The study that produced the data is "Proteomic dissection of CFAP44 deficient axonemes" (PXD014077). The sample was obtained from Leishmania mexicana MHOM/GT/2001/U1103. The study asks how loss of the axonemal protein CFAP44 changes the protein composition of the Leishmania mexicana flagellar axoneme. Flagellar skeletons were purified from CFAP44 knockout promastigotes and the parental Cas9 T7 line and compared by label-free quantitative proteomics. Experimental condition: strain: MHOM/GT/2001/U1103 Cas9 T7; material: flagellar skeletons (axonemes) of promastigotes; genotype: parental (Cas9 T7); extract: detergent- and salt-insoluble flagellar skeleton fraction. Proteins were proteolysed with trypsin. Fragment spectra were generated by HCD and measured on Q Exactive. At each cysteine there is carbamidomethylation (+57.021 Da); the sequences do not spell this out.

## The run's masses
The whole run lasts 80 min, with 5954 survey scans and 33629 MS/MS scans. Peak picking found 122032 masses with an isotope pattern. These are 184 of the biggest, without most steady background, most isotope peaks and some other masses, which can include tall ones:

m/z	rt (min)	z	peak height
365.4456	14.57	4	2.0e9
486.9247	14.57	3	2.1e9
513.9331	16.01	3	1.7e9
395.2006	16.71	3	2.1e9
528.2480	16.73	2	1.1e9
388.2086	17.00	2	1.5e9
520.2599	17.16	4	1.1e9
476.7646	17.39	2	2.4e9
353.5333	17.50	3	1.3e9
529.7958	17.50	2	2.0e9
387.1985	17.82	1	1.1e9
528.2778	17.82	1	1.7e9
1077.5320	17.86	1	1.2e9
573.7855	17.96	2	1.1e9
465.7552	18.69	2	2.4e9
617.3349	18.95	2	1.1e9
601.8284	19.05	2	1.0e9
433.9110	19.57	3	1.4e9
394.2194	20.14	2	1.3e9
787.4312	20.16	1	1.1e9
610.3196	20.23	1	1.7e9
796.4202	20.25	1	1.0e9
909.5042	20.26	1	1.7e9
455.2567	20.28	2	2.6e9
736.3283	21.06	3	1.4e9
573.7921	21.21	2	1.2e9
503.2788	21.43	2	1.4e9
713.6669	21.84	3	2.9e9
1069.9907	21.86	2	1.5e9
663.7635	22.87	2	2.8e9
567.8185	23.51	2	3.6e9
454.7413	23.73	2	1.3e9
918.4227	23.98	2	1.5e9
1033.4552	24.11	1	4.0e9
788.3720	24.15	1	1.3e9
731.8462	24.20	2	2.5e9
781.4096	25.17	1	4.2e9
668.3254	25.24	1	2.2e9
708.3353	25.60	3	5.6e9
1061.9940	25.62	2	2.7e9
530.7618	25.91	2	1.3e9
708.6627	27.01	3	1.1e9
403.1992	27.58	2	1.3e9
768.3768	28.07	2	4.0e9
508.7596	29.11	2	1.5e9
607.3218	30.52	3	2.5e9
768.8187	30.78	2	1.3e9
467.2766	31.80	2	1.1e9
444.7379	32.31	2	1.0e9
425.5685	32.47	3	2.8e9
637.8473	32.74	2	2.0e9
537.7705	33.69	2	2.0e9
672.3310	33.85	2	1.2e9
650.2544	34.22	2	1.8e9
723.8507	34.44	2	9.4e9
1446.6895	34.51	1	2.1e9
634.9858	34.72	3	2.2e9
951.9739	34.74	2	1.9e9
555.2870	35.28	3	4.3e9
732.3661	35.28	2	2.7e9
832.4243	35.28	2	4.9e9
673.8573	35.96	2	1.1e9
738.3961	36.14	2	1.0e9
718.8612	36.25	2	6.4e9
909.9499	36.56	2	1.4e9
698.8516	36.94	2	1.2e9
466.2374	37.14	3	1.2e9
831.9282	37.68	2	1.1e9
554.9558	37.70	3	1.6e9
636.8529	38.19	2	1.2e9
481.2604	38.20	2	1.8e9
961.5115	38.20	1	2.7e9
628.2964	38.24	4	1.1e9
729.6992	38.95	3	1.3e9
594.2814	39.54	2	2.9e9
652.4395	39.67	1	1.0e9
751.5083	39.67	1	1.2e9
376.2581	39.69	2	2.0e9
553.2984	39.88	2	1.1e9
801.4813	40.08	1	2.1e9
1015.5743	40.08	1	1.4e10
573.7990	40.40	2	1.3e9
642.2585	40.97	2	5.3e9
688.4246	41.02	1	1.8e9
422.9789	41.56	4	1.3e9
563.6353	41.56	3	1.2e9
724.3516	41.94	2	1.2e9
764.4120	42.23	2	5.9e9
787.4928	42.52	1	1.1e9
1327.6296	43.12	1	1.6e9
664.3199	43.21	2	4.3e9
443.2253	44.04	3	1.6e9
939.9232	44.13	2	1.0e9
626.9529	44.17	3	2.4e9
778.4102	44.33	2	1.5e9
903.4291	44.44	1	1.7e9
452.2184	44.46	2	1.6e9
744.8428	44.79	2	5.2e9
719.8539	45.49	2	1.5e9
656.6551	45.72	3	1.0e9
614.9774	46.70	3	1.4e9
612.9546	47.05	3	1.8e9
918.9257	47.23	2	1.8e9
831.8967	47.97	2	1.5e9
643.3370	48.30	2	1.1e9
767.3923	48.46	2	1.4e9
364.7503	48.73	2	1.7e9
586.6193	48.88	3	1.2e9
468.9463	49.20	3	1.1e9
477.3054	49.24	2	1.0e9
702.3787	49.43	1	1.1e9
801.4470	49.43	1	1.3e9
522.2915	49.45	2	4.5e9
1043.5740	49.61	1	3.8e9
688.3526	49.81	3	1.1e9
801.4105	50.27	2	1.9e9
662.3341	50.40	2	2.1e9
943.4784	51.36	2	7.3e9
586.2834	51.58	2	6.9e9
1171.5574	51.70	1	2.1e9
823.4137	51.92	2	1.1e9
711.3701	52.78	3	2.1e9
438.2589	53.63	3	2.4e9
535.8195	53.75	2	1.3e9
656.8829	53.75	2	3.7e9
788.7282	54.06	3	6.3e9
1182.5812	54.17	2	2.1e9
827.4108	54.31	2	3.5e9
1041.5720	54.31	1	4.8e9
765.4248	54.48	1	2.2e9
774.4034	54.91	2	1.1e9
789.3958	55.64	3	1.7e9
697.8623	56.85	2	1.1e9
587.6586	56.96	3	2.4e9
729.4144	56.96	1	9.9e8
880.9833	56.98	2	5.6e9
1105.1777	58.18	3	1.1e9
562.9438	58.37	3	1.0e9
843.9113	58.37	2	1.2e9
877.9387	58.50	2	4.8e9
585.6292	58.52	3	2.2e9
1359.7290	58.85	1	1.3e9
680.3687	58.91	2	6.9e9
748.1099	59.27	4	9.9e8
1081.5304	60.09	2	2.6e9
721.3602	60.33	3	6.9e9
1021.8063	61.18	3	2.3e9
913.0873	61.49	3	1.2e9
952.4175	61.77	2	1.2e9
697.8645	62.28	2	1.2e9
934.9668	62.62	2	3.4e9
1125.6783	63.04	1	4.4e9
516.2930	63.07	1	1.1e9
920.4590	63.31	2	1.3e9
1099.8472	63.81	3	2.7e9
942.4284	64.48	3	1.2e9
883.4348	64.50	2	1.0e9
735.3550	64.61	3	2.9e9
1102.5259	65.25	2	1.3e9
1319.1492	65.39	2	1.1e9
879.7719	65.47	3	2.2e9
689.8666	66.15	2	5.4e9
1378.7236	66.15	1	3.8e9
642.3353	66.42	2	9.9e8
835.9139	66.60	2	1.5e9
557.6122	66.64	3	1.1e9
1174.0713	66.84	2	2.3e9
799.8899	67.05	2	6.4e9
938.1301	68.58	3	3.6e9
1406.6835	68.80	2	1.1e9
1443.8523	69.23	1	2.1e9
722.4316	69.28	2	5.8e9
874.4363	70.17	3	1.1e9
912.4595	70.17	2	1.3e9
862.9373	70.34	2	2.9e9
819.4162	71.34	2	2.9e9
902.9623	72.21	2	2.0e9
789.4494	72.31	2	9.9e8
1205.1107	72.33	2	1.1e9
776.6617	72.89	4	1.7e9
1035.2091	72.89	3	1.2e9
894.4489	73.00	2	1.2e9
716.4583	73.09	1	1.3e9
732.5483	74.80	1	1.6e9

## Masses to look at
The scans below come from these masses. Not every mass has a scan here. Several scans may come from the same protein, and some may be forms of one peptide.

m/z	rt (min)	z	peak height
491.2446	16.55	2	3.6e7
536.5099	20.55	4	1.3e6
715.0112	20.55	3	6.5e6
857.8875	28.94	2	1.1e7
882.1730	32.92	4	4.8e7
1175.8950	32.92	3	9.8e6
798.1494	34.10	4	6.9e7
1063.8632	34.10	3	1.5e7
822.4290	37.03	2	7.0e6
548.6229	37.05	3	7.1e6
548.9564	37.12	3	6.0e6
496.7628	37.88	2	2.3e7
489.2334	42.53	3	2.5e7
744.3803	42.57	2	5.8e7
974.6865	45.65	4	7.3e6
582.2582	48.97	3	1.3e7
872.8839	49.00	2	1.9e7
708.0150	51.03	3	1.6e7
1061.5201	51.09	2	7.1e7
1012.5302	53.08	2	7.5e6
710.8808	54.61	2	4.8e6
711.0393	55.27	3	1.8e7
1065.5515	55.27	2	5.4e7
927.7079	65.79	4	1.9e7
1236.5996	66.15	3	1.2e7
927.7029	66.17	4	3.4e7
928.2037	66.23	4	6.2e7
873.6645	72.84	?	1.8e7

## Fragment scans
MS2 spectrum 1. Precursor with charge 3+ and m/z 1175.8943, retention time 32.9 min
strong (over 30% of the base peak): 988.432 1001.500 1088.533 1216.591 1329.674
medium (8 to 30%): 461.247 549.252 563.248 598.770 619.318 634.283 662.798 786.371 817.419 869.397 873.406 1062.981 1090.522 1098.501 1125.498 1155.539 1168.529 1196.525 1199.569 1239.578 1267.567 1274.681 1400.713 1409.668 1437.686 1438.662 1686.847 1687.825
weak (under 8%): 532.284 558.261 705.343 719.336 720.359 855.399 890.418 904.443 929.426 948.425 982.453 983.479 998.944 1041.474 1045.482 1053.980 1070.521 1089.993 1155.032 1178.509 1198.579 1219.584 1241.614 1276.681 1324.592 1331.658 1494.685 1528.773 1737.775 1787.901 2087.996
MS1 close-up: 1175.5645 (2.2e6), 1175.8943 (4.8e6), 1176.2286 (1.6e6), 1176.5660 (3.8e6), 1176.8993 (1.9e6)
Leading candidate: DASQRVESDHAAGLGGGETGTQALQSPSPTSAGGTAR selected as M+1
P(correct): 99%
Source protein: Uncharacterized protein (LMXM_14_1220, E9APW9)
Fragment ions: 461.247 is y5 | 532.284 is y6 | 619.318 is y7 | 720.359 is y8 | 817.419 is y9 | 904.443 is y10 | 1001.500 is y11 | 1088.533 is y12 | 1216.591 is y13 | 1329.674 is y14 | 1400.713 is y15 | 1528.773 is y16 | 1686.847 is y18 | 1787.901 is y19 | 2087.996 is y23 | 558.261 is b5 | 786.371 is b7 | 873.406 is b8 | 988.432 is b9 | 1125.498 is b10 | 563.248 is b10^2 | 1196.525 is b11 | 598.770 is b11^2 | 1267.567 is b12 | 634.283 is b12^2 | 1324.592 is b13 | 662.798 is b13^2 | 1437.686 is b14 | 719.336 is b14^2 | 1494.685 is b15 | 1737.775 is b18 | 869.397 is b18^2 | 948.425 is b20^2 | 998.944 is b21^2 | 1062.981 is b22^2 | 1098.501 is b23^2 | 1155.032 is b24^2 | 983.479 is y11-18 | 1070.521 is y12-18 | 1198.579 is y13-18 | 1199.569 is y13-17 | 855.399 is b8-18 | 1178.509 is b11-18 | 1053.980 is b22-18^2 | 1089.993 is b23-17^2 | 1168.529 is a11 | 1239.578 is a12 | 1409.668 is a14 | 1155.539 is b24^2 M+1

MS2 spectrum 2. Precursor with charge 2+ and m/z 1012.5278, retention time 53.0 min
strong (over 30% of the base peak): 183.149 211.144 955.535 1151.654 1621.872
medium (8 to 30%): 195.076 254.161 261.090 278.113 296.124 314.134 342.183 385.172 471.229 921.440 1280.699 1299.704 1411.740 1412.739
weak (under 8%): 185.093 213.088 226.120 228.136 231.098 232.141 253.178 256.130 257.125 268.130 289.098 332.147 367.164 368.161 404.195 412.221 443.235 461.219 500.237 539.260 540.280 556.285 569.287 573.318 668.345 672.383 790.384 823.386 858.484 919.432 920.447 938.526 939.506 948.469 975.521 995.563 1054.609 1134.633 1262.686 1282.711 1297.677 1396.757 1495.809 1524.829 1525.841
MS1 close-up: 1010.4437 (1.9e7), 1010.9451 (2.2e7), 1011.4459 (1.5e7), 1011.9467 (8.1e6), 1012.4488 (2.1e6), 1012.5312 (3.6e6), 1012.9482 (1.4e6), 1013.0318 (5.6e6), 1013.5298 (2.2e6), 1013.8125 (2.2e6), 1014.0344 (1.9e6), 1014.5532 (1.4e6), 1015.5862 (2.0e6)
Leading candidate: ETTAPIMEPVPSVQQQLR
P(correct): 99%
Source protein: Uncharacterized protein (LMXM_14_1220, E9APW9)
Fragment ions: 672.383 is y5 | 858.484 is y7 | 955.535 is y8 | 1054.609 is y9 | 1151.654 is y10 | 1280.699 is y11 | 1411.740 is y12 | 1524.829 is y13 | 1621.872 is y14 | 231.098 is b2 | 332.147 is b3 | 500.237 is b5 | 1134.633 is y10-17 | 1262.686 is y11-18 | 939.506 is y17-17^2 | 213.088 is b2-18 | 314.134 is b3-18 | 385.172 is b4-18 | 183.149 is internal PI-28 | 185.093 is internal PS | 211.144 is internal PI | 228.136 is internal VQ | 257.125 is internal QQ | 261.090 is internal ME | 412.221 is internal PSVQ | 471.229 is internal PIME | 540.280 is internal PSVQQ | 1412.739 is y12 M+1 | 1525.841 is y13 M+1

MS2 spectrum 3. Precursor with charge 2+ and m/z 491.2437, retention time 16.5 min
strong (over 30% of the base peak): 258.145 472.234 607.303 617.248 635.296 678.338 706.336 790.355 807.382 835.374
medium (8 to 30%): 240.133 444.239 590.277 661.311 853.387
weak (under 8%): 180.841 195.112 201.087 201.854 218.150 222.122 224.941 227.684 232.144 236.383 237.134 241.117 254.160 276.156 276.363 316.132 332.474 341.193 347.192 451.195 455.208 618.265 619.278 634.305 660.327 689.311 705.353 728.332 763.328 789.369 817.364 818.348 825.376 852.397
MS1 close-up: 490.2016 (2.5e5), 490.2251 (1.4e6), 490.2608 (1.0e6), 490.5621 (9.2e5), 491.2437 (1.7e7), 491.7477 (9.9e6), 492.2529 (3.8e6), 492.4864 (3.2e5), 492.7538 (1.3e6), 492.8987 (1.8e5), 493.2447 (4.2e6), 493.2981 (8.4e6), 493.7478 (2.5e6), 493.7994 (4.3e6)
Leading candidate: RPSMYAEK
P(correct): 99%
Source protein: Uncharacterized protein (LMXM_14_1220, E9APW9)
Fragment ions: 276.156 is y2 | 347.192 is y3 | 728.332 is y6 | 825.376 is y7 | 254.160 is b2 | 341.193 is b3 | 472.234 is b4 | 635.296 is b5 | 706.336 is b6 | 835.374 is b7 | 258.145 is y2-18 | 237.134 is b2-17 | 455.208 is b4-17 | 618.265 is b5-17 | 689.311 is b6-17 | 817.364 is b7-18 | 818.348 is b7-17 | 444.239 is a4 | 607.303 is a5 | 678.338 is a6 | 807.382 is a7 | 201.087 is internal AE | 316.132 is internal PSM

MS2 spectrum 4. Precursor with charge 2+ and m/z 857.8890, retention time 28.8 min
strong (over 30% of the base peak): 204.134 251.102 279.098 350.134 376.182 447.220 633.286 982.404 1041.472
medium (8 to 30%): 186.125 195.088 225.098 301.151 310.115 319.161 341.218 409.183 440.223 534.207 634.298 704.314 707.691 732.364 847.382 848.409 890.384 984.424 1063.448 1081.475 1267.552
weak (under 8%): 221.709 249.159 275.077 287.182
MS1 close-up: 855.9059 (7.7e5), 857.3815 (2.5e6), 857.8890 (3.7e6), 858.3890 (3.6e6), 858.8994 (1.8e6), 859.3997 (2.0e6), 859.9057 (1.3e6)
Leading candidate: unassigned

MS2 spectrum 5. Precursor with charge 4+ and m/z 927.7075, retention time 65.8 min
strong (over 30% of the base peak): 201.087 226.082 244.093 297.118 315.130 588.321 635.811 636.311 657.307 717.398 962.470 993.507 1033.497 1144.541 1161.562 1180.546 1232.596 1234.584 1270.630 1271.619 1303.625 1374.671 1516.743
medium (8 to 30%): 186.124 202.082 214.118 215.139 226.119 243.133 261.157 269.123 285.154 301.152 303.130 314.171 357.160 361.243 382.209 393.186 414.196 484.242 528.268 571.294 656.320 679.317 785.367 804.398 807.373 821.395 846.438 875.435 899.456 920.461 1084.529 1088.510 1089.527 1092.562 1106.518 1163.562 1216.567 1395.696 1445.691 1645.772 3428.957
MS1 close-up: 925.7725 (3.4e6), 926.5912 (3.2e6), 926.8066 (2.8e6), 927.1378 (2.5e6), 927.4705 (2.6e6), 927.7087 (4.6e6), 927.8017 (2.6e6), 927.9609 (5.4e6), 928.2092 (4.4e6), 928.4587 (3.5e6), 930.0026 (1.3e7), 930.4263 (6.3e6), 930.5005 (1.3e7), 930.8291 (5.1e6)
Leading candidate: ENAIQNDHIAQLTSNVAELEAAAAAQASATDRNGNK selected as M+1
P(correct): 85%
Could also be: something else (15%)
Source protein: Uncharacterized protein (LMXM_14_1220, E9APW9)
Fragment ions: 261.157 is y2 | 588.321 is y5 | 804.398 is y7 | 875.435 is y8 | 962.470 is y9 | 1033.497 is y10 | 1161.562 is y11 | 1232.596 is y12 | 1303.625 is y13 | 1374.671 is y14 | 1445.691 is y15 | 1516.743 is y16 | 1645.772 is y17 | 244.093 is b2 | 315.130 is b3 | 1106.518 is b10 | 1234.584 is b11 | 301.152 is y3-17 | 571.294 is y5-17 | 1144.541 is y11-17 | 679.317 is y14-17^2 | 226.082 is b2-18 | 297.118 is b3-18 | 1088.510 is b10-18 | 1216.567 is b11-18 | 186.124 is internal NV-28 | 201.087 is internal AE | 202.082 is internal SN | 214.118 is internal NV | 215.139 is internal LT | 243.133 is internal EL | 285.154 is internal NVA | 303.130 is internal TSN | 314.171 is internal AEL | 414.196 is internal NVAE

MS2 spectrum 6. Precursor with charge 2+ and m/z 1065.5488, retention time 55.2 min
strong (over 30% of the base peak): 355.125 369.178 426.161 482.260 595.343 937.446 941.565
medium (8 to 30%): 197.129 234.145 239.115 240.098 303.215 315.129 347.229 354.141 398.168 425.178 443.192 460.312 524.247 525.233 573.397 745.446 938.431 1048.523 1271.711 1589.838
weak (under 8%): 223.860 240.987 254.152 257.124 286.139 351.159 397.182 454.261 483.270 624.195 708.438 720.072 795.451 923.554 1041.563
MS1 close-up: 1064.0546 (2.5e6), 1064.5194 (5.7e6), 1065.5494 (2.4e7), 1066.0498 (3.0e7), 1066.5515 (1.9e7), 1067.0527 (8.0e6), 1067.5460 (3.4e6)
Leading candidate: QQDAVETSGSSVPVGDIILSK
P(correct): 90%
Source protein: Uncharacterized protein (LMXM_14_1220, E9APW9)
Fragment ions: 234.145 is y2 | 347.229 is y3 | 460.312 is y4 | 573.397 is y5 | 745.446 is y7 | 941.565 is y9 | 1271.711 is y13 | 257.124 is b2 | 443.192 is b4 | 923.554 is y9-18 | 239.115 is b2-18 | 240.098 is b2-17 | 354.141 is b3-18 | 355.125 is b3-17 | 425.178 is b4-18 | 426.161 is b4-17 | 524.247 is b5-18 | 525.233 is b5-17 | 197.129 is internal VP | 254.152 is internal PVG | 286.139 is internal DAV | 315.129 is internal QDA | 369.178 is internal PVGD | 482.260 is internal PVGDI | 595.343 is internal PVGDII

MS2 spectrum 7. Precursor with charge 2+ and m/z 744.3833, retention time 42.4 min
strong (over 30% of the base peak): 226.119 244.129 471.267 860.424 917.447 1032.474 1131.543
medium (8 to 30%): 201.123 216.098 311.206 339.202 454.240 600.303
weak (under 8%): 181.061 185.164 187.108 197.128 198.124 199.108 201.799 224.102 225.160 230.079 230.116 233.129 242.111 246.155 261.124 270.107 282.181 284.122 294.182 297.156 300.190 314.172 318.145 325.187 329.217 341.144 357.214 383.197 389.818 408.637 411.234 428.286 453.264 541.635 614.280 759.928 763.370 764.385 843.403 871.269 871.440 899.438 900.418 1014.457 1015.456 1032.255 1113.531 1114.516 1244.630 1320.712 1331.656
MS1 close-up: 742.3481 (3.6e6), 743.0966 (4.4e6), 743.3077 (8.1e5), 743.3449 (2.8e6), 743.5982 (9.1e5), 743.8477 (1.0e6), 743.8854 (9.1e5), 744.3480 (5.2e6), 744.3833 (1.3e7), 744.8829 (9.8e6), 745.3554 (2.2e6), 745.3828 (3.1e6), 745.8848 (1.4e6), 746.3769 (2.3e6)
Leading candidate: GVSIVDGPYEPQAR
P(correct): 90%
Source protein: Uncharacterized protein (LMXM_14_1220, E9APW9)
Fragment ions: 246.155 is y2 | 471.267 is y4 | 763.370 is y6 | 860.424 is y7 | 917.447 is y8 | 1032.474 is y9 | 1131.543 is y10 | 1244.630 is y11 | 1331.656 is y12 | 244.129 is b3 | 357.214 is b4 | 454.240 is y4-17 | 843.403 is y7-17 | 899.438 is y8-18 | 900.418 is y8-17 | 1014.457 is y9-18 | 1015.456 is y9-17 | 1113.531 is y10-18 | 1114.516 is y10-17 | 226.119 is b3-18 | 339.202 is b4-18 | 329.217 is a4 | 187.108 is internal VS | 201.123 is internal SI | 233.129 is internal PY-28 | 261.124 is internal PY | 270.107 is internal DGP | 282.181 is internal VSI-18 | 297.156 is internal PQA | 300.190 is internal VSI | 318.145 is internal GPY

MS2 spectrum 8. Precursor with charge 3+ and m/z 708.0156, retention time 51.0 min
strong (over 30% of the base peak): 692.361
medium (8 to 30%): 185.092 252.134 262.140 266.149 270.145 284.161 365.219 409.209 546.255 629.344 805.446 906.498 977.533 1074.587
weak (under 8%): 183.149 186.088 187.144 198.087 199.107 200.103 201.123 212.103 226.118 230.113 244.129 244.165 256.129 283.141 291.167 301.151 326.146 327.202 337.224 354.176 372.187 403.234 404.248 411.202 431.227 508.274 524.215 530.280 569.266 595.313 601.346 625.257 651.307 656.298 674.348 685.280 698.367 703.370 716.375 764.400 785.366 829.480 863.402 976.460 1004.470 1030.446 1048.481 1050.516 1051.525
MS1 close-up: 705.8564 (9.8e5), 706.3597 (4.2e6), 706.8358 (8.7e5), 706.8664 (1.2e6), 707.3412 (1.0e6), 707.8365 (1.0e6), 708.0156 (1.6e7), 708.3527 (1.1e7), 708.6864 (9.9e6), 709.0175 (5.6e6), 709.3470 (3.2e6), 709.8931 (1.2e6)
Leading candidate: AATGAGGTSETGSPATLPSVFDK
P(correct): 99%
Source protein: Uncharacterized protein (LMXM_14_1220, E9APW9)
Fragment ions: 262.140 is y2 | 409.209 is y3 | 508.274 is y4 | 595.313 is y5 | 692.361 is y6 | 805.446 is y7 | 906.498 is y8 | 977.533 is y9 | 1074.587 is y10 | 244.129 is b3 | 301.151 is b4 | 372.187 is b5 | 674.348 is y6-18 | 226.118 is b3-18 | 283.141 is b4-18 | 354.176 is b5-18 | 411.202 is b6-18 | 569.266 is b8-18 | 656.298 is b9-18 | 1030.446 is b13-18 | 185.092 is internal SP | 186.088 is internal GAG | 212.103 is internal ATG-18 | 230.113 is internal ATG | 252.134 is internal PAT-18 | 256.129 is internal SPA | 266.149 is internal PSV-18 | 270.145 is internal PAT | 284.161 is internal PSV | 431.227 is internal PSVF | 546.255 is internal PSVFD
Likely co-fragmented peptide: MREIVSCQAGQCGNQIGSK [z=3] - 291.167 is y3 | 404.248 is y4 | 629.344 is b5 | 703.370 is y7 | 716.375 is b6 | 863.402 is y8 | 1004.470 is b8 | 1048.481 is y10

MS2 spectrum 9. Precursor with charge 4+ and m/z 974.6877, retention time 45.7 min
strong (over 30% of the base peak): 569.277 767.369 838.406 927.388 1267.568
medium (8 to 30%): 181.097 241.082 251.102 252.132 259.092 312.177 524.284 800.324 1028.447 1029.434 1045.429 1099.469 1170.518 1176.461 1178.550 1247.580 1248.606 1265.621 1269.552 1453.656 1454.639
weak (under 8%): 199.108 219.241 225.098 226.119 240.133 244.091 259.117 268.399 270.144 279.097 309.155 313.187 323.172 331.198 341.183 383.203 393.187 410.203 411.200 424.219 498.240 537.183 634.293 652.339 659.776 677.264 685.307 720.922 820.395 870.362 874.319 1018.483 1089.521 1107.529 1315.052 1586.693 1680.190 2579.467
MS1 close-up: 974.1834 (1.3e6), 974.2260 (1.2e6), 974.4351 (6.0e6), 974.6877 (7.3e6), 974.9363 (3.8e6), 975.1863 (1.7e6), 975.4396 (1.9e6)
Leading candidate: HSSVLQDAPTAASPPQTTCDSSAMWPAATGGEDAGEHR selected as M+2
P(correct): 90%
Source protein: Uncharacterized protein (LMXM_14_1220, E9APW9)
Fragment ions: 312.177 is y2 | 498.240 is y4 | 569.277 is y5 | 870.362 is y8 | 927.388 is y9 | 1028.447 is y10 | 1099.469 is y11 | 1170.518 is y12 | 1267.568 is y13 | 634.293 is y13^2 | 1453.656 is y14 | 1315.052 is y25^2 | 225.098 is b2 | 411.200 is b4 | 524.284 is b5 | 652.339 is b6 | 767.369 is b7 | 838.406 is b8 | 1107.529 is b11 | 1265.621 is b13 | 393.187 is b4-18 | 820.395 is b8-18 | 1018.483 is b10-18 | 1089.521 is b11-18 | 1247.580 is b13-18 | 1248.606 is b13-17 | 383.203 is a4 | 181.097 is internal PT-18 | 199.108 is internal PT | 226.119 is internal PQ | 240.133 is internal PAA | 244.091 is internal QD | 252.132 is internal APT-18 | 270.144 is internal APT | 323.172 is internal PPQ | 341.183 is internal APTA | 410.203 is internal SPPQ | 424.219 is internal PPQT

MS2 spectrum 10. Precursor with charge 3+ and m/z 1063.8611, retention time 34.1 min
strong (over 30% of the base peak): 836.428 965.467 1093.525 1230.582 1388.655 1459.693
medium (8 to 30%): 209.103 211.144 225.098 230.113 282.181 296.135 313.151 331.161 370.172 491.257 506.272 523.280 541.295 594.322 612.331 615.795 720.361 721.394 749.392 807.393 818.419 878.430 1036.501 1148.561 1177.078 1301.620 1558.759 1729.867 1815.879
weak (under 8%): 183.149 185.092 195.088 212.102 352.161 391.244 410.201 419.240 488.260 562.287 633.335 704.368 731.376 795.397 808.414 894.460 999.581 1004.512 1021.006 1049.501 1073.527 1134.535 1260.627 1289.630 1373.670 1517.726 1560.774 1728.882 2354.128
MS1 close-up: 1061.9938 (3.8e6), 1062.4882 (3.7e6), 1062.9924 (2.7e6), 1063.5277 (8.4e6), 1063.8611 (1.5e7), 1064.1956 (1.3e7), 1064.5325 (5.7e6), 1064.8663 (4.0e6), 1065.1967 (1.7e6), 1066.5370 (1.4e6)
Leading candidate: SAATPLAHSPASGPGASGIVASAHGASASSAATSQR selected as M+1
P(correct): 99%
Source protein: Uncharacterized protein (LMXM_14_1220, E9APW9)
Fragment ions: 491.257 is y4 | 562.287 is y5 | 633.335 is y6 | 720.361 is y7 | 807.393 is y8 | 878.430 is y9 | 965.467 is y10 | 1036.501 is y11 | 1093.525 is y12 | 1230.582 is y13 | 615.795 is y13^2 | 1301.620 is y14 | 1388.655 is y15 | 1459.693 is y16 | 1558.759 is y17 | 1728.882 is y19 | 1815.879 is y20 | 1021.006 is y23^2 | 1049.501 is y24^2 | 1177.078 is y27^2 | 230.113 is b3 | 331.161 is b4 | 541.295 is b6 | 612.331 is b7 | 749.392 is b8 | 836.428 is b9 | 1004.512 is b11 | 1148.561 is b13 | 1373.670 is b16 | 1517.726 is b18 | 1729.867 is b20 | 212.102 is b3-18 | 313.151 is b4-18 | 410.201 is b5-18 | 523.280 is b6-18 | 594.322 is b7-18 | 731.376 is b8-18 | 818.419 is b9-18 | 1073.527 is b12-18 | 721.394 is a8 | 183.149 is internal PL-28 | 185.092 is internal SP | 195.088 is internal HG | 209.103 is internal AH | 211.144 is internal PL | 225.098 is internal HS | 282.181 is internal PLA | 296.135 is internal AHS | 370.172 is internal PGASG | 419.240 is internal PLAH | 506.272 is internal PLAHS

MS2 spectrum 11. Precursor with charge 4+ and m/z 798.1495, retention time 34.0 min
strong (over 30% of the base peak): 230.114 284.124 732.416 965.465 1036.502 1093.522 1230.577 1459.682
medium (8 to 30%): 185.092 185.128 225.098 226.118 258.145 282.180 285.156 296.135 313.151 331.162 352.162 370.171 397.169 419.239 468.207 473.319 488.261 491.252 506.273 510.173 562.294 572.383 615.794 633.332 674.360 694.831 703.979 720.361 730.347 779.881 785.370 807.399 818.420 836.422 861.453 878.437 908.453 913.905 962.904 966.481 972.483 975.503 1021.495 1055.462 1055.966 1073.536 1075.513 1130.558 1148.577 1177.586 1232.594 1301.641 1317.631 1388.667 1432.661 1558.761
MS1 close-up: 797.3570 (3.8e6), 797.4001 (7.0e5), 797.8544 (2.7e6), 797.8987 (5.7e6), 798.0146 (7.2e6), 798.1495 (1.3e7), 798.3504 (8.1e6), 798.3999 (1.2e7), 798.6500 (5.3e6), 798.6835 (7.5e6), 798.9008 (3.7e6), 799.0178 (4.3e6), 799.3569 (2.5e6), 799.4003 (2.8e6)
Leading candidate: SAATPLAHSPASGPGASGIVASAHGASASSAATSQR selected as M+1
P(correct): 99%
Source protein: Uncharacterized protein (LMXM_14_1220, E9APW9)
Fragment ions: 491.252 is y4 | 562.294 is y5 | 633.332 is y6 | 720.361 is y7 | 807.399 is y8 | 878.437 is y9 | 965.465 is y10 | 1036.502 is y11 | 1093.522 is y12 | 1230.577 is y13 | 615.794 is y13^2 | 1388.667 is y15 | 694.831 is y15^2 | 1459.682 is y16 | 730.347 is y16^2 | 1558.761 is y17 | 779.881 is y17^2 | 908.453 is y20^2 | 972.483 is y22^2 | 230.114 is b3 | 331.162 is b4 | 836.422 is b9 | 1148.577 is b13 | 1075.513 is y12-18 | 313.151 is b4-18 | 818.420 is b9-18 | 1073.536 is b12-18 | 1130.558 is b13-18 | 185.092 is internal SP | 185.128 is internal LA | 225.098 is internal HS | 226.118 is internal PGA | 258.145 is internal SGI | 282.180 is internal PLA | 296.135 is internal AHS | 370.171 is internal PGASG | 419.239 is internal PLAH | 506.273 is internal PLAHS

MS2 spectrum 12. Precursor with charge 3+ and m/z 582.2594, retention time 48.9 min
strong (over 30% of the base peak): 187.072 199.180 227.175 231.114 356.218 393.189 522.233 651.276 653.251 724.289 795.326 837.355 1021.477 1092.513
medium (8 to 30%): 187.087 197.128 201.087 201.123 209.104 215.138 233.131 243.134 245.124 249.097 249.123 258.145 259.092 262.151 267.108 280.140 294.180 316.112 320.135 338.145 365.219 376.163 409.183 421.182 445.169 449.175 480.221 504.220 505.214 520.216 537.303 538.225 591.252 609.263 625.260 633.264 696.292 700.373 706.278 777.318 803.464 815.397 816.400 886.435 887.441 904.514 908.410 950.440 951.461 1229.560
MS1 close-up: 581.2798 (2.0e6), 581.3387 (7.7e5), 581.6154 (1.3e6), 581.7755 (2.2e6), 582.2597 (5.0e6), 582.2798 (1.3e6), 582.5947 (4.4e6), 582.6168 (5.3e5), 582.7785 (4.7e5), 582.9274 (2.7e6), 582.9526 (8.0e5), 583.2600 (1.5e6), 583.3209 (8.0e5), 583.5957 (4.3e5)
Leading candidate: DAEAEHAALWEEMSR
P(correct): 99%
Source protein: Uncharacterized protein (LMXM_14_1220, E9APW9)
Fragment ions: 262.151 is y2 | 393.189 is y3 | 522.233 is y4 | 651.276 is y5 | 837.355 is y6 | 950.440 is y7 | 1021.477 is y8 | 1092.513 is y9 | 187.072 is b2 | 316.112 is b3 | 653.251 is b6 | 724.289 is b7 | 795.326 is b8 | 908.410 is b9 | 245.124 is y2-17 | 376.163 is y3-17 | 504.220 is y4-18 | 633.264 is y5-18 | 706.278 is b7-18 | 777.318 is b8-18 | 625.260 is a6 | 696.292 is a7 | 201.087 is internal AE | 209.104 is internal HA | 249.097 is internal EH-18 | 259.092 is internal EE | 267.108 is internal EH | 280.140 is internal HAA | 320.135 is internal AEH-18 | 338.145 is internal AEH | 409.183 is internal AEHA | 445.169 is internal WEE
Likely co-fragmented peptide: EFADYTAAFK [z=2] - 294.180 is y2 | 365.219 is y3 | 537.303 is y5 | 815.397 is y7 | 886.435 is y8

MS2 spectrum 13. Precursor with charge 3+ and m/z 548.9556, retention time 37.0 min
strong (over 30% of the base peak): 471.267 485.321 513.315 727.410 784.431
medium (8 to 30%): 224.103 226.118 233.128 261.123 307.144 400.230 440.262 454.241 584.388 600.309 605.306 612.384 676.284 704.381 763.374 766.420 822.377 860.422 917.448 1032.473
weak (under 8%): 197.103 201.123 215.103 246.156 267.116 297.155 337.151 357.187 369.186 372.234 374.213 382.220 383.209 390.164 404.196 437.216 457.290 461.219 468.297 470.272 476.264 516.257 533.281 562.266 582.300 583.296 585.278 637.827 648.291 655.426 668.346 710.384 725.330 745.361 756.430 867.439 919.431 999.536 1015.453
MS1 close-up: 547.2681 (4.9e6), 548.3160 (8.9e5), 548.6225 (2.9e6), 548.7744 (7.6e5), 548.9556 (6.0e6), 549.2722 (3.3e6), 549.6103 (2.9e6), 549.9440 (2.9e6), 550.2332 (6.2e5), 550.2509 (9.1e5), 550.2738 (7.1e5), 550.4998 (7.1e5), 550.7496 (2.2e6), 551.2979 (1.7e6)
Leading candidate: RGVSIVDGPYEPQAR selected as M+1
P(correct): 99%
Source protein: Uncharacterized protein (LMXM_14_1220, E9APW9)
Fragment ions: 246.156 is y2 | 374.213 is y3 | 471.267 is y4 | 600.309 is y5 | 763.374 is y6 | 860.422 is y7 | 917.448 is y8 | 1032.473 is y9 | 400.230 is b4 | 513.315 is b5 | 612.384 is b6 | 727.410 is b7 | 784.431 is b8 | 357.187 is y3-17 | 454.241 is y4-17 | 582.300 is y5-18 | 745.361 is y6-18 | 1015.453 is y9-17 | 197.103 is b2-17 | 382.220 is b4-18 | 710.384 is b7-17 | 766.420 is b8-18 | 372.234 is a4 | 485.321 is a5 | 584.388 is a6 | 201.123 is internal SI | 215.103 is internal VD | 226.118 is internal PQ | 233.128 is internal PY-28 | 261.123 is internal PY | 297.155 is internal PQA | 390.164 is internal PYE

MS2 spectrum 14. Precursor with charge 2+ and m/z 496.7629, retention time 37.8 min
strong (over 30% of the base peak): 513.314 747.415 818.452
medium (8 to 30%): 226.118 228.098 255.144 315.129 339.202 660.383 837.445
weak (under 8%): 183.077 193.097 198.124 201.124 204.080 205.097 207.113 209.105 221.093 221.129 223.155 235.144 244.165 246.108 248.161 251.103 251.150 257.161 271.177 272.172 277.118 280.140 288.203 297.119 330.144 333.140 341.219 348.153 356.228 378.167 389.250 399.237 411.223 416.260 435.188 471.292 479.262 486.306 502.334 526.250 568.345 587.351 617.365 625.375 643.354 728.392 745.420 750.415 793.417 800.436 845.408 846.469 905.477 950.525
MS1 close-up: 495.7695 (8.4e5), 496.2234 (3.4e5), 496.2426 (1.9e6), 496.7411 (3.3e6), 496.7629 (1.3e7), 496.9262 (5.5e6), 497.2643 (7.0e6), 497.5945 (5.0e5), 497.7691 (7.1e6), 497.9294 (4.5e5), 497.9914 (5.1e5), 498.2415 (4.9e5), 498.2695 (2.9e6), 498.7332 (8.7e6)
Leading candidate: SSASFPQLR
P(correct): 99%
Source protein: Uncharacterized protein (LMXM_14_1220, E9APW9)
Fragment ions: 288.203 is y2 | 416.260 is y3 | 513.314 is y4 | 257.161 is y4^2 | 660.383 is y5 | 747.415 is y6 | 818.452 is y7 | 905.477 is y8 | 246.108 is b3 | 333.140 is b4 | 271.177 is y2-17 | 399.237 is y3-17 | 643.354 is y5-17 | 800.436 is y7-18 | 228.098 is b3-18 | 315.129 is b4-18 | 198.124 is internal PQ-28 | 226.118 is internal PQ | 339.202 is internal PQL

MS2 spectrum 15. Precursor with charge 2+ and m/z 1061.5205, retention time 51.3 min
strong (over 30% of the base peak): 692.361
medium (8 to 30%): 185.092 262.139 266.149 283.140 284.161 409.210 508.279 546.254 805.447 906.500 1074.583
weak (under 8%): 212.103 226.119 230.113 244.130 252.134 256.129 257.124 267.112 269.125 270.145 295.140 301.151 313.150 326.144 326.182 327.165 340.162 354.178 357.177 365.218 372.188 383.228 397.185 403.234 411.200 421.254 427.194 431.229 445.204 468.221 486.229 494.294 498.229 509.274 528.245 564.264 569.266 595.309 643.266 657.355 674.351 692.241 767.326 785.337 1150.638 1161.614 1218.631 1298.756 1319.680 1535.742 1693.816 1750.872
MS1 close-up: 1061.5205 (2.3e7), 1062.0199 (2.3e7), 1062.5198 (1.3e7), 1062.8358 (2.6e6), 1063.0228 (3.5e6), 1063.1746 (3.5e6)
Same neutral mass as scan 8, in a different charge state and at about the same time. The peaks in common include that scan's y2, y3, y4, y5, y6, y7, y8 and y10.
Leading candidate: AATGAGGTSETGSPATLPSVFDK
P(correct): 99%
Source protein: Uncharacterized protein (LMXM_14_1220, E9APW9)
Fragment ions: 262.139 is y2 | 409.210 is y3 | 508.279 is y4 | 595.309 is y5 | 692.361 is y6 | 805.447 is y7 | 906.500 is y8 | 1074.583 is y10 | 1161.614 is y11 | 1218.631 is y12 | 1319.680 is y13 | 1535.742 is y15 | 1693.816 is y17 | 1750.872 is y18 | 244.130 is b3 | 301.151 is b4 | 372.188 is b5 | 486.229 is b7 | 674.351 is y6-18 | 226.119 is b3-18 | 283.140 is b4-18 | 354.178 is b5-18 | 411.200 is b6-18 | 468.221 is b7-18 | 569.266 is b8-18 | 785.337 is b10-18 | 185.092 is internal SP | 212.103 is internal ATG-18 | 230.113 is internal ATG | 252.134 is internal PAT-18 | 256.129 is internal SPA | 266.149 is internal PSV-18 | 270.145 is internal PAT | 284.161 is internal PSV | 313.150 is internal GSPA | 357.177 is internal SPAT | 383.228 is internal PATL | 431.229 is internal PSVF | 546.254 is internal PSVFD

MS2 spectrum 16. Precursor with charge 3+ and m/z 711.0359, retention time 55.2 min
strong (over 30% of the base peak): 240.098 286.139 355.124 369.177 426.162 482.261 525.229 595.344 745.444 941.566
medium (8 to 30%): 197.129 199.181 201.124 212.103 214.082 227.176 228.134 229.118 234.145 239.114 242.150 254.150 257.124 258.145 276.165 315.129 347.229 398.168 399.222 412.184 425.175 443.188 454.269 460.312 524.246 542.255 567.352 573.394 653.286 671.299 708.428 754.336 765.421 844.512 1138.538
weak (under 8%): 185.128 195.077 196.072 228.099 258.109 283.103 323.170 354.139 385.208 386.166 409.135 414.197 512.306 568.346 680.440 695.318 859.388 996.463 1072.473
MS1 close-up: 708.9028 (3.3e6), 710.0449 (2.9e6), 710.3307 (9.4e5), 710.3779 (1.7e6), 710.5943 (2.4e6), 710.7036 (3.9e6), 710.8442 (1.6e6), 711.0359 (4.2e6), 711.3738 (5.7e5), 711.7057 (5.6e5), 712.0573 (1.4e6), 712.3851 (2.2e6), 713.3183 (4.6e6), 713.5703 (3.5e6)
Leading candidate: QQDAVETSGSSVPVGDIILSK selected as M+1
P(correct): 99%
Source protein: Uncharacterized protein (LMXM_14_1220, E9APW9)
Fragment ions: 234.145 is y2 | 347.229 is y3 | 460.312 is y4 | 573.394 is y5 | 745.444 is y7 | 844.512 is y8 | 941.566 is y9 | 257.124 is b2 | 443.188 is b4 | 542.255 is b5 | 671.299 is b6 | 512.306 is y10-17^2 | 239.114 is b2-18 | 240.098 is b2-17 | 354.139 is b3-18 | 355.124 is b3-17 | 425.175 is b4-18 | 426.162 is b4-17 | 524.246 is b5-18 | 525.229 is b5-17 | 653.286 is b6-18 | 754.336 is b7-18 | 197.129 is internal VP | 199.181 is internal II-28 | 201.124 is internal LS | 227.176 is internal II | 229.118 is internal VE | 254.150 is internal PVG | 286.139 is internal DAV | 315.129 is internal QDA | 369.177 is internal PVGD | 385.208 is internal VGDI | 399.222 is internal GDII | 414.197 is internal QDAV | 482.261 is internal PVGDI | 595.344 is internal PVGDII

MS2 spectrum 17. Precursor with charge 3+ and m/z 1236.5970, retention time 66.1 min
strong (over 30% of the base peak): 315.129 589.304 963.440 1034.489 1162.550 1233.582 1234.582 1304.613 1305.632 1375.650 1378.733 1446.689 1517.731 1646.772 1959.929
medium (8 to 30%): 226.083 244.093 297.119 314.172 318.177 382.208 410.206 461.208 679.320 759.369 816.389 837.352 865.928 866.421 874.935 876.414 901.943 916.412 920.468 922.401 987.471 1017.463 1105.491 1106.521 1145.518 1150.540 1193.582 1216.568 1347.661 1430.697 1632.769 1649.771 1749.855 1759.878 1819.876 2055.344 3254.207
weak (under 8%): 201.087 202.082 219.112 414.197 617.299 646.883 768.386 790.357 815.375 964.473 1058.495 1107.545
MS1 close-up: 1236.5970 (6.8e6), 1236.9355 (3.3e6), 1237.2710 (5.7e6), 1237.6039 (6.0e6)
Leading candidate: ENAIQNDHIAQLTSNVAELEAAAAAQASATDRN(deam)GNK
P(correct): 95%
Source protein: Uncharacterized protein (LMXM_14_1220, E9APW9)
Fragment ions: 318.177 is y3 | 589.304 is y5 | 876.414 is y8 | 963.440 is y9 | 1034.489 is y10 | 1162.550 is y11 | 1233.582 is y12 | 617.299 is y12^2 | 1304.613 is y13 | 1375.650 is y14 | 1446.689 is y15 | 1517.731 is y16 | 759.369 is y16^2 | 1646.772 is y17 | 1759.878 is y18 | 1959.929 is y20 | 244.093 is b2 | 315.129 is b3 | 922.401 is b8 | 1106.521 is b10 | 1234.582 is b11 | 1347.661 is b12 | 768.386 is b14^2 | 1649.771 is b15 | 874.935 is b16^2 | 1819.876 is b17 | 1145.518 is y11-17 | 679.320 is y14-18^2 | 815.375 is y17-17^2 | 226.083 is b2-18 | 297.119 is b3-18 | 410.206 is b4-18 | 1017.463 is b9-18 | 1216.568 is b11-18 | 1430.697 is b13-18 | 1632.769 is b15-17 | 816.389 is b15-18^2 | 865.928 is b16-18^2 | 866.421 is b16-17^2 | 901.943 is b17-17^2 | 1193.582 is b23-18^2 | 201.087 is internal AE | 202.082 is internal SN | 314.172 is internal AEL | 414.197 is internal NVAE

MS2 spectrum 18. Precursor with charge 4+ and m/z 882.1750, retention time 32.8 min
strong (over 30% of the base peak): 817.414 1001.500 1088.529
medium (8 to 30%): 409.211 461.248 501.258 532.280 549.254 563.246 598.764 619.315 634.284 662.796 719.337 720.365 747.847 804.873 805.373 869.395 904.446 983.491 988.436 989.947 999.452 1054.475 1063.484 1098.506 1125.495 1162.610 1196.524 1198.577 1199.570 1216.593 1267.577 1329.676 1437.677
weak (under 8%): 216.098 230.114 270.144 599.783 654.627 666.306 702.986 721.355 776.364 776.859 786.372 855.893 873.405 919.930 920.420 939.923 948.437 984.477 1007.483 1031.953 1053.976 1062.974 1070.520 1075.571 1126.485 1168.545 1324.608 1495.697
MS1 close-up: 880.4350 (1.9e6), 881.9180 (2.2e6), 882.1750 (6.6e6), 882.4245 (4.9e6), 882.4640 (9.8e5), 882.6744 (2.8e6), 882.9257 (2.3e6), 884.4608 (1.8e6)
Leading candidate: DASQRVESDHAAGLGGGETGTQALQSPSPTSAGGTAR selected as M+1
P(correct): 99%
Source protein: Uncharacterized protein (LMXM_14_1220, E9APW9)
Fragment ions: 461.248 is y5 | 532.280 is y6 | 619.315 is y7 | 720.365 is y8 | 817.414 is y9 | 409.211 is y9^2 | 904.446 is y10 | 1001.500 is y11 | 501.258 is y11^2 | 1088.529 is y12 | 1216.593 is y13 | 1329.676 is y14 | 786.372 is b7 | 873.405 is b8 | 988.436 is b9 | 1125.495 is b10 | 563.246 is b10^2 | 1196.524 is b11 | 598.764 is b11^2 | 1267.577 is b12 | 634.284 is b12^2 | 1324.608 is b13 | 662.796 is b13^2 | 1437.677 is b14 | 719.337 is b14^2 | 747.847 is b15^2 | 776.364 is b16^2 | 804.873 is b17^2 | 869.395 is b18^2 | 919.930 is b19^2 | 948.437 is b20^2 | 666.306 is b21^3 | 1062.974 is b22^2 | 1098.506 is b23^2 | 983.491 is y11-18 | 984.477 is y11-17 | 1070.520 is y12-18 | 1198.577 is y13-18 | 1199.570 is y13-17 | 599.783 is y13-18^2 | 1007.483 is y22-17^2 | 939.923 is b20-17^2 | 989.947 is b21-18^2 | 1053.976 is b22-18^2 | 1054.475 is b22-17^2 | 216.098 is internal SQ | 230.114 is internal TQ | 776.859 is b16^2 M+1 | 805.373 is b17^2 M+1 | 1063.484 is b22^2 M+1

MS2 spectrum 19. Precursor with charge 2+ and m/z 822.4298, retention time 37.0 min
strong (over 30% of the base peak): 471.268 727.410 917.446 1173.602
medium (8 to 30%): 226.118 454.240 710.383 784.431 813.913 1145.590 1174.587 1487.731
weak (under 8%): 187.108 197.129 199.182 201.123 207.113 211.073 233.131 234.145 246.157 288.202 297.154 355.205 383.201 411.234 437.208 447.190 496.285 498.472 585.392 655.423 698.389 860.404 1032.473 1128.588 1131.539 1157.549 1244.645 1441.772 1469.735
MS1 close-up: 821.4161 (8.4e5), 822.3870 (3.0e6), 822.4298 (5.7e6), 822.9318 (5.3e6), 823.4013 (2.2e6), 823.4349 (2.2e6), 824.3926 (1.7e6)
Against scan 7, this peptide measures about 156.09 Da heavier. Shared peaks include that scan's y2, y4, y8, y9 and y10. Moved by the same mass: scan 7's y12 to 1487.731 (y14 here).
Leading candidate: RGVSIVDGPYEPQAR
P(correct): 99%
Source protein: Uncharacterized protein (LMXM_14_1220, E9APW9)
Fragment ions: 246.157 is y2 | 471.268 is y4 | 917.446 is y8 | 1032.473 is y9 | 1131.539 is y10 | 1487.731 is y14 | 727.410 is b7 | 784.431 is b8 | 1173.602 is b11 | 1469.735 is b14 | 454.240 is y4-17 | 383.201 is b4-17 | 496.285 is b5-17 | 710.383 is b7-17 | 355.205 is b7-18^2 | 1145.590 is a11 | 813.913 is precursor-17^2 | 187.108 is internal VS | 201.123 is internal SI | 226.118 is internal PQ | 297.154 is internal PQA | 447.190 is internal GPYE

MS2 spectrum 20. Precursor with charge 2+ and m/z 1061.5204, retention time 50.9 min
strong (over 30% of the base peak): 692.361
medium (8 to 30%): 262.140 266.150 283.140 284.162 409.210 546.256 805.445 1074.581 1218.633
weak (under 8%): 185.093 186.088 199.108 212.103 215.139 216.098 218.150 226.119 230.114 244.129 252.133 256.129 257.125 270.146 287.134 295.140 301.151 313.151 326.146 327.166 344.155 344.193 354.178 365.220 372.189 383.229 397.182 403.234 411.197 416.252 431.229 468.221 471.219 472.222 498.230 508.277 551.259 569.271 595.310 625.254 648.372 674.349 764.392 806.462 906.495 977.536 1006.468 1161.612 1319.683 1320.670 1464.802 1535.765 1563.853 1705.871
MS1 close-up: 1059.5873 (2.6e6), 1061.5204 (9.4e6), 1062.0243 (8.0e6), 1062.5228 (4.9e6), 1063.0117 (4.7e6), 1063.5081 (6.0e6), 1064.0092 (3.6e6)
The same precursor as scan 15 and at about the same time. The peaks in common include scan 15's y6, y7, y8, y10, y11, y12, y13 and y15.
Leading candidate: AATGAGGTSETGSPATLPSVFDK
P(correct): 99%
Source protein: Uncharacterized protein (LMXM_14_1220, E9APW9)
Fragment ions: 262.140 is y2 | 409.210 is y3 | 508.277 is y4 | 595.310 is y5 | 692.361 is y6 | 805.445 is y7 | 906.495 is y8 | 977.536 is y9 | 1074.581 is y10 | 1161.612 is y11 | 1218.633 is y12 | 1319.683 is y13 | 1535.765 is y15 | 244.129 is b3 | 301.151 is b4 | 372.189 is b5 | 674.349 is y6-18 | 226.119 is b3-18 | 283.140 is b4-18 | 354.178 is b5-18 | 411.197 is b6-18 | 468.221 is b7-18 | 569.271 is b8-18 | 344.193 is a5 | 185.093 is internal SP | 186.088 is internal GAG | 212.103 is internal ATG-18 | 215.139 is internal TL | 216.098 is internal GGT | 230.114 is internal ATG | 252.133 is internal PAT-18 | 256.129 is internal SPA | 266.150 is internal PSV-18 | 270.146 is internal PAT | 284.162 is internal PSV | 287.134 is internal TGAG | 313.151 is internal GSPA | 383.229 is internal PATL | 431.229 is internal PSVF | 546.256 is internal PSVFD

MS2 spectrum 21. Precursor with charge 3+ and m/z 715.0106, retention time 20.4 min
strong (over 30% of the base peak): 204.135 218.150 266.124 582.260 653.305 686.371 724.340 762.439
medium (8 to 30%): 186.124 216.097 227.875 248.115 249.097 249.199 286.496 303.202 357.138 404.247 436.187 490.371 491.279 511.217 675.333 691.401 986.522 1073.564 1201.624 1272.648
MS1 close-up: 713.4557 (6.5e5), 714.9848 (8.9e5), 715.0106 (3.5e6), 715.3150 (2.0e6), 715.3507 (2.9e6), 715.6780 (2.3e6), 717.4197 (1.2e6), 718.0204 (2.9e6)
Leading candidate: HQSSAAAAM(ox)AGASSHASLSTVGK
P(correct): 99%
Source protein: Uncharacterized protein (LMXM_14_1220, E9APW9)
Fragment ions: 204.135 is y2 | 303.202 is y3 | 404.247 is y4 | 491.279 is y5 | 691.401 is y7 | 762.439 is y8 | 986.522 is y10 | 1073.564 is y11 | 1201.624 is y13 | 1272.648 is y14 | 266.124 is b2 | 511.217 is b5 | 582.260 is b6 | 653.305 is b7 | 724.340 is b8 | 436.187 is b9^2 | 186.124 is y2-18 | 248.115 is b2-18 | 249.097 is b2-17 | 216.097 is internal QS

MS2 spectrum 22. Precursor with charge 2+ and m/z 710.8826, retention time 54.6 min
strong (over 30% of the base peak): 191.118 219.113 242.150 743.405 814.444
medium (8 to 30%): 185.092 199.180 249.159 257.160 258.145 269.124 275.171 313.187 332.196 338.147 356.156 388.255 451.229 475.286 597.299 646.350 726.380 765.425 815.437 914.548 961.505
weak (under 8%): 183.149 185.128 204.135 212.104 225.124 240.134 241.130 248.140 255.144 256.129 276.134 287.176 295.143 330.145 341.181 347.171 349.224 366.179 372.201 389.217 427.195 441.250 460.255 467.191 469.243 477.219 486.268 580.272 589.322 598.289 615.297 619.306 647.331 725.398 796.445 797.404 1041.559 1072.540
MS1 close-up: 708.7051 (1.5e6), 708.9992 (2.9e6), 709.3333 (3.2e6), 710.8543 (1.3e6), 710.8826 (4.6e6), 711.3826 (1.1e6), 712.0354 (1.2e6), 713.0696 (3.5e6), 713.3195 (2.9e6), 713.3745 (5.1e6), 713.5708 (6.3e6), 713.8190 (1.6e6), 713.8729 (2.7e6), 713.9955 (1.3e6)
Leading candidate: FALQFAPGNSIQK
P(correct): 99%
Source protein: Uncharacterized protein (LMXM_36_1470, E9ASR7)
Fragment ions: 275.171 is y2 | 388.255 is y3 | 475.286 is y4 | 646.350 is y6 | 743.405 is y7 | 372.201 is y7^2 | 814.444 is y8 | 961.505 is y9 | 219.113 is b2 | 332.196 is b3 | 460.255 is b4 | 257.160 is y2-18 | 258.145 is y2-17 | 725.398 is y7-18 | 726.380 is y7-17 | 1072.540 is y10-17 | 191.118 is a2 | 185.128 is internal AL | 242.150 is internal LQ | 248.140 is internal QF-28 | 269.124 is internal PGN | 276.134 is internal QF | 313.187 is internal ALQ | 347.171 is internal QFA | 356.156 is internal PGNS | 389.217 is internal LQF | 469.243 is internal PGNSI | 597.299 is internal PGNSIQ

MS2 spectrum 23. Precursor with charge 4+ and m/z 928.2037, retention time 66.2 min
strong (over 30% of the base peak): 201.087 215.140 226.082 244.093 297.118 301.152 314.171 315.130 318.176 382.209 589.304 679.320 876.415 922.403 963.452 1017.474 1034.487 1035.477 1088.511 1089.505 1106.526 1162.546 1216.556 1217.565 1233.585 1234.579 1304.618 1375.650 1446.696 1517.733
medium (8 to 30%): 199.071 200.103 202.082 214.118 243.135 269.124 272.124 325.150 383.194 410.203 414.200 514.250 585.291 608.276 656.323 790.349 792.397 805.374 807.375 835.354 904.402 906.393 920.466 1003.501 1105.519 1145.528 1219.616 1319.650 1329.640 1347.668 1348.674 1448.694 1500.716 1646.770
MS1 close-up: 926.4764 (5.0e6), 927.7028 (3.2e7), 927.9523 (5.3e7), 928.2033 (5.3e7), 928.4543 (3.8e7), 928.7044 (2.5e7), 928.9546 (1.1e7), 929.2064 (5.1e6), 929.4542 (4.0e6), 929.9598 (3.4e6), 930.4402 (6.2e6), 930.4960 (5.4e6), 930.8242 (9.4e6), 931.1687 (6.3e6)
Leading candidate: ENAIQNDHIAQLTSNVAELEAAAAAQASATDRN(deam)GNK selected as M+2
P(correct): 85%
Could also be: ENAIQNDHIAQLTSNVAELEAAAAAQASATDRNGN(deam)K selected as M+2 (5%)
Source protein: Uncharacterized protein (LMXM_14_1220, E9APW9)
Fragment ions, taking the likeliest candidate: 318.176 is y3 | 589.304 is y5 | 805.374 is y7 | 876.415 is y8 | 963.452 is y9 | 1034.487 is y10 | 1162.546 is y11 | 1233.585 is y12 | 1304.618 is y13 | 1375.650 is y14 | 1446.696 is y15 | 1517.733 is y16 | 1646.770 is y17 | 244.093 is b2 | 315.130 is b3 | 922.403 is b8 | 1035.477 is b9 | 1106.526 is b10 | 1234.579 is b11 | 1347.668 is b12 | 1448.694 is b13 | 301.152 is y3-17 | 1145.528 is y11-17 | 679.320 is y14-18^2 | 1500.716 is y16-17 | 226.082 is b2-18 | 297.118 is b3-18 | 410.203 is b4-18 | 904.402 is b8-18 | 1017.474 is b9-18 | 1088.511 is b10-18 | 1089.505 is b10-17 | 1216.556 is b11-18 | 1217.565 is b11-17 | 1329.640 is b12-18 | 200.103 is internal AQ | 201.087 is internal AE | 202.082 is internal SN | 214.118 is internal NV | 215.140 is internal LT | 243.135 is internal EL | 272.124 is internal EAA | 314.171 is internal AEL | 414.200 is internal NVAE | 1348.674 is b12 M+1

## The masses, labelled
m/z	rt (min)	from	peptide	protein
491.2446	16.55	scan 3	RPSMYAEK	Uncharacterized protein (E9APW9)
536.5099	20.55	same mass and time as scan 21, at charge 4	HQSSAAAAM(ox)AGASSHASLSTVGK	Uncharacterized protein (E9APW9)
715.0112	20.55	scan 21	HQSSAAAAM(ox)AGASSHASLSTVGK	Uncharacterized protein (E9APW9)
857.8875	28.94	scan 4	unknown	-
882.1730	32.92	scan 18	DASQRVESDHAAGLGGGETGTQALQSPSPTSAGGTAR selected as M+1	Uncharacterized protein (E9APW9)
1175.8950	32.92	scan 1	DASQRVESDHAAGLGGGETGTQALQSPSPTSAGGTAR selected as M+1	Uncharacterized protein (E9APW9)
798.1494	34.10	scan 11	SAATPLAHSPASGPGASGIVASAHGASASSAATSQR selected as M+1	Uncharacterized protein (E9APW9)
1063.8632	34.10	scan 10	SAATPLAHSPASGPGASGIVASAHGASASSAATSQR selected as M+1	Uncharacterized protein (E9APW9)
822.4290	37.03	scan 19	RGVSIVDGPYEPQAR	Uncharacterized protein (E9APW9)
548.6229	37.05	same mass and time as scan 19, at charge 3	RGVSIVDGPYEPQAR	Uncharacterized protein (E9APW9)
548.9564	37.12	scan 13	RGVSIVDGPYEPQAR selected as M+1	Uncharacterized protein (E9APW9)
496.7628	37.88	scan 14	SSASFPQLR	Uncharacterized protein (E9APW9)
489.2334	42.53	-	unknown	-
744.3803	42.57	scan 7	GVSIVDGPYEPQAR	Uncharacterized protein (E9APW9)
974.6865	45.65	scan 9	HSSVLQDAPTAASPPQTTCDSSAMWPAATGGEDAGEHR selected as M+2	Uncharacterized protein (E9APW9)
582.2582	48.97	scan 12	DAEAEHAALWEEMSR	Uncharacterized protein (E9APW9)
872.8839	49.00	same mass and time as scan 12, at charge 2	DAEAEHAALWEEMSR	Uncharacterized protein (E9APW9)
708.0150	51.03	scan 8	AATGAGGTSETGSPATLPSVFDK	Uncharacterized protein (E9APW9)
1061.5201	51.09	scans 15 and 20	AATGAGGTSETGSPATLPSVFDK	Uncharacterized protein (E9APW9)
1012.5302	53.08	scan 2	ETTAPIMEPVPSVQQQLR	Uncharacterized protein (E9APW9)
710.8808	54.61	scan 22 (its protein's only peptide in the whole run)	FALQFAPGNSIQK	Uncharacterized protein (E9ASR7) (rests on one peptide)
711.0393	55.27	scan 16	QQDAVETSGSSVPVGDIILSK selected as M+1	Uncharacterized protein (E9APW9)
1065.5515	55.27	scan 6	QQDAVETSGSSVPVGDIILSK	Uncharacterized protein (E9APW9)
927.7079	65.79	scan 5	ENAIQNDHIAQLTSNVAELEAAAAAQASATDRNGNK selected as M+1	Uncharacterized protein (E9APW9)
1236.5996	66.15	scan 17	ENAIQNDHIAQLTSNVAELEAAAAAQASATDRN(deam)GNK	Uncharacterized protein (E9APW9)
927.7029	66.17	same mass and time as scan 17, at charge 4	ENAIQNDHIAQLTSNVAELEAAAAAQASATDRN(deam)GNK	Uncharacterized protein (E9APW9)
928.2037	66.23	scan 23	ENAIQNDHIAQLTSNVAELEAAAAAQASATDRN(deam)GNK selected as M+2	Uncharacterized protein (E9APW9)
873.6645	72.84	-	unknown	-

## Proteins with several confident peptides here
- Scans 1, 2, 3, 5, 6, 7, 8, 9, 10, 11, 12, 13, 14, 15, 16, 17, 18, 19, 20, 21 and 23: 13 peptides of Uncharacterized protein (LMXM_14_1220, E9APW9). These scans cover residues 44-79, 83-97, 125-204, 225-261, 264-351 and 365-387 of its 935 residues.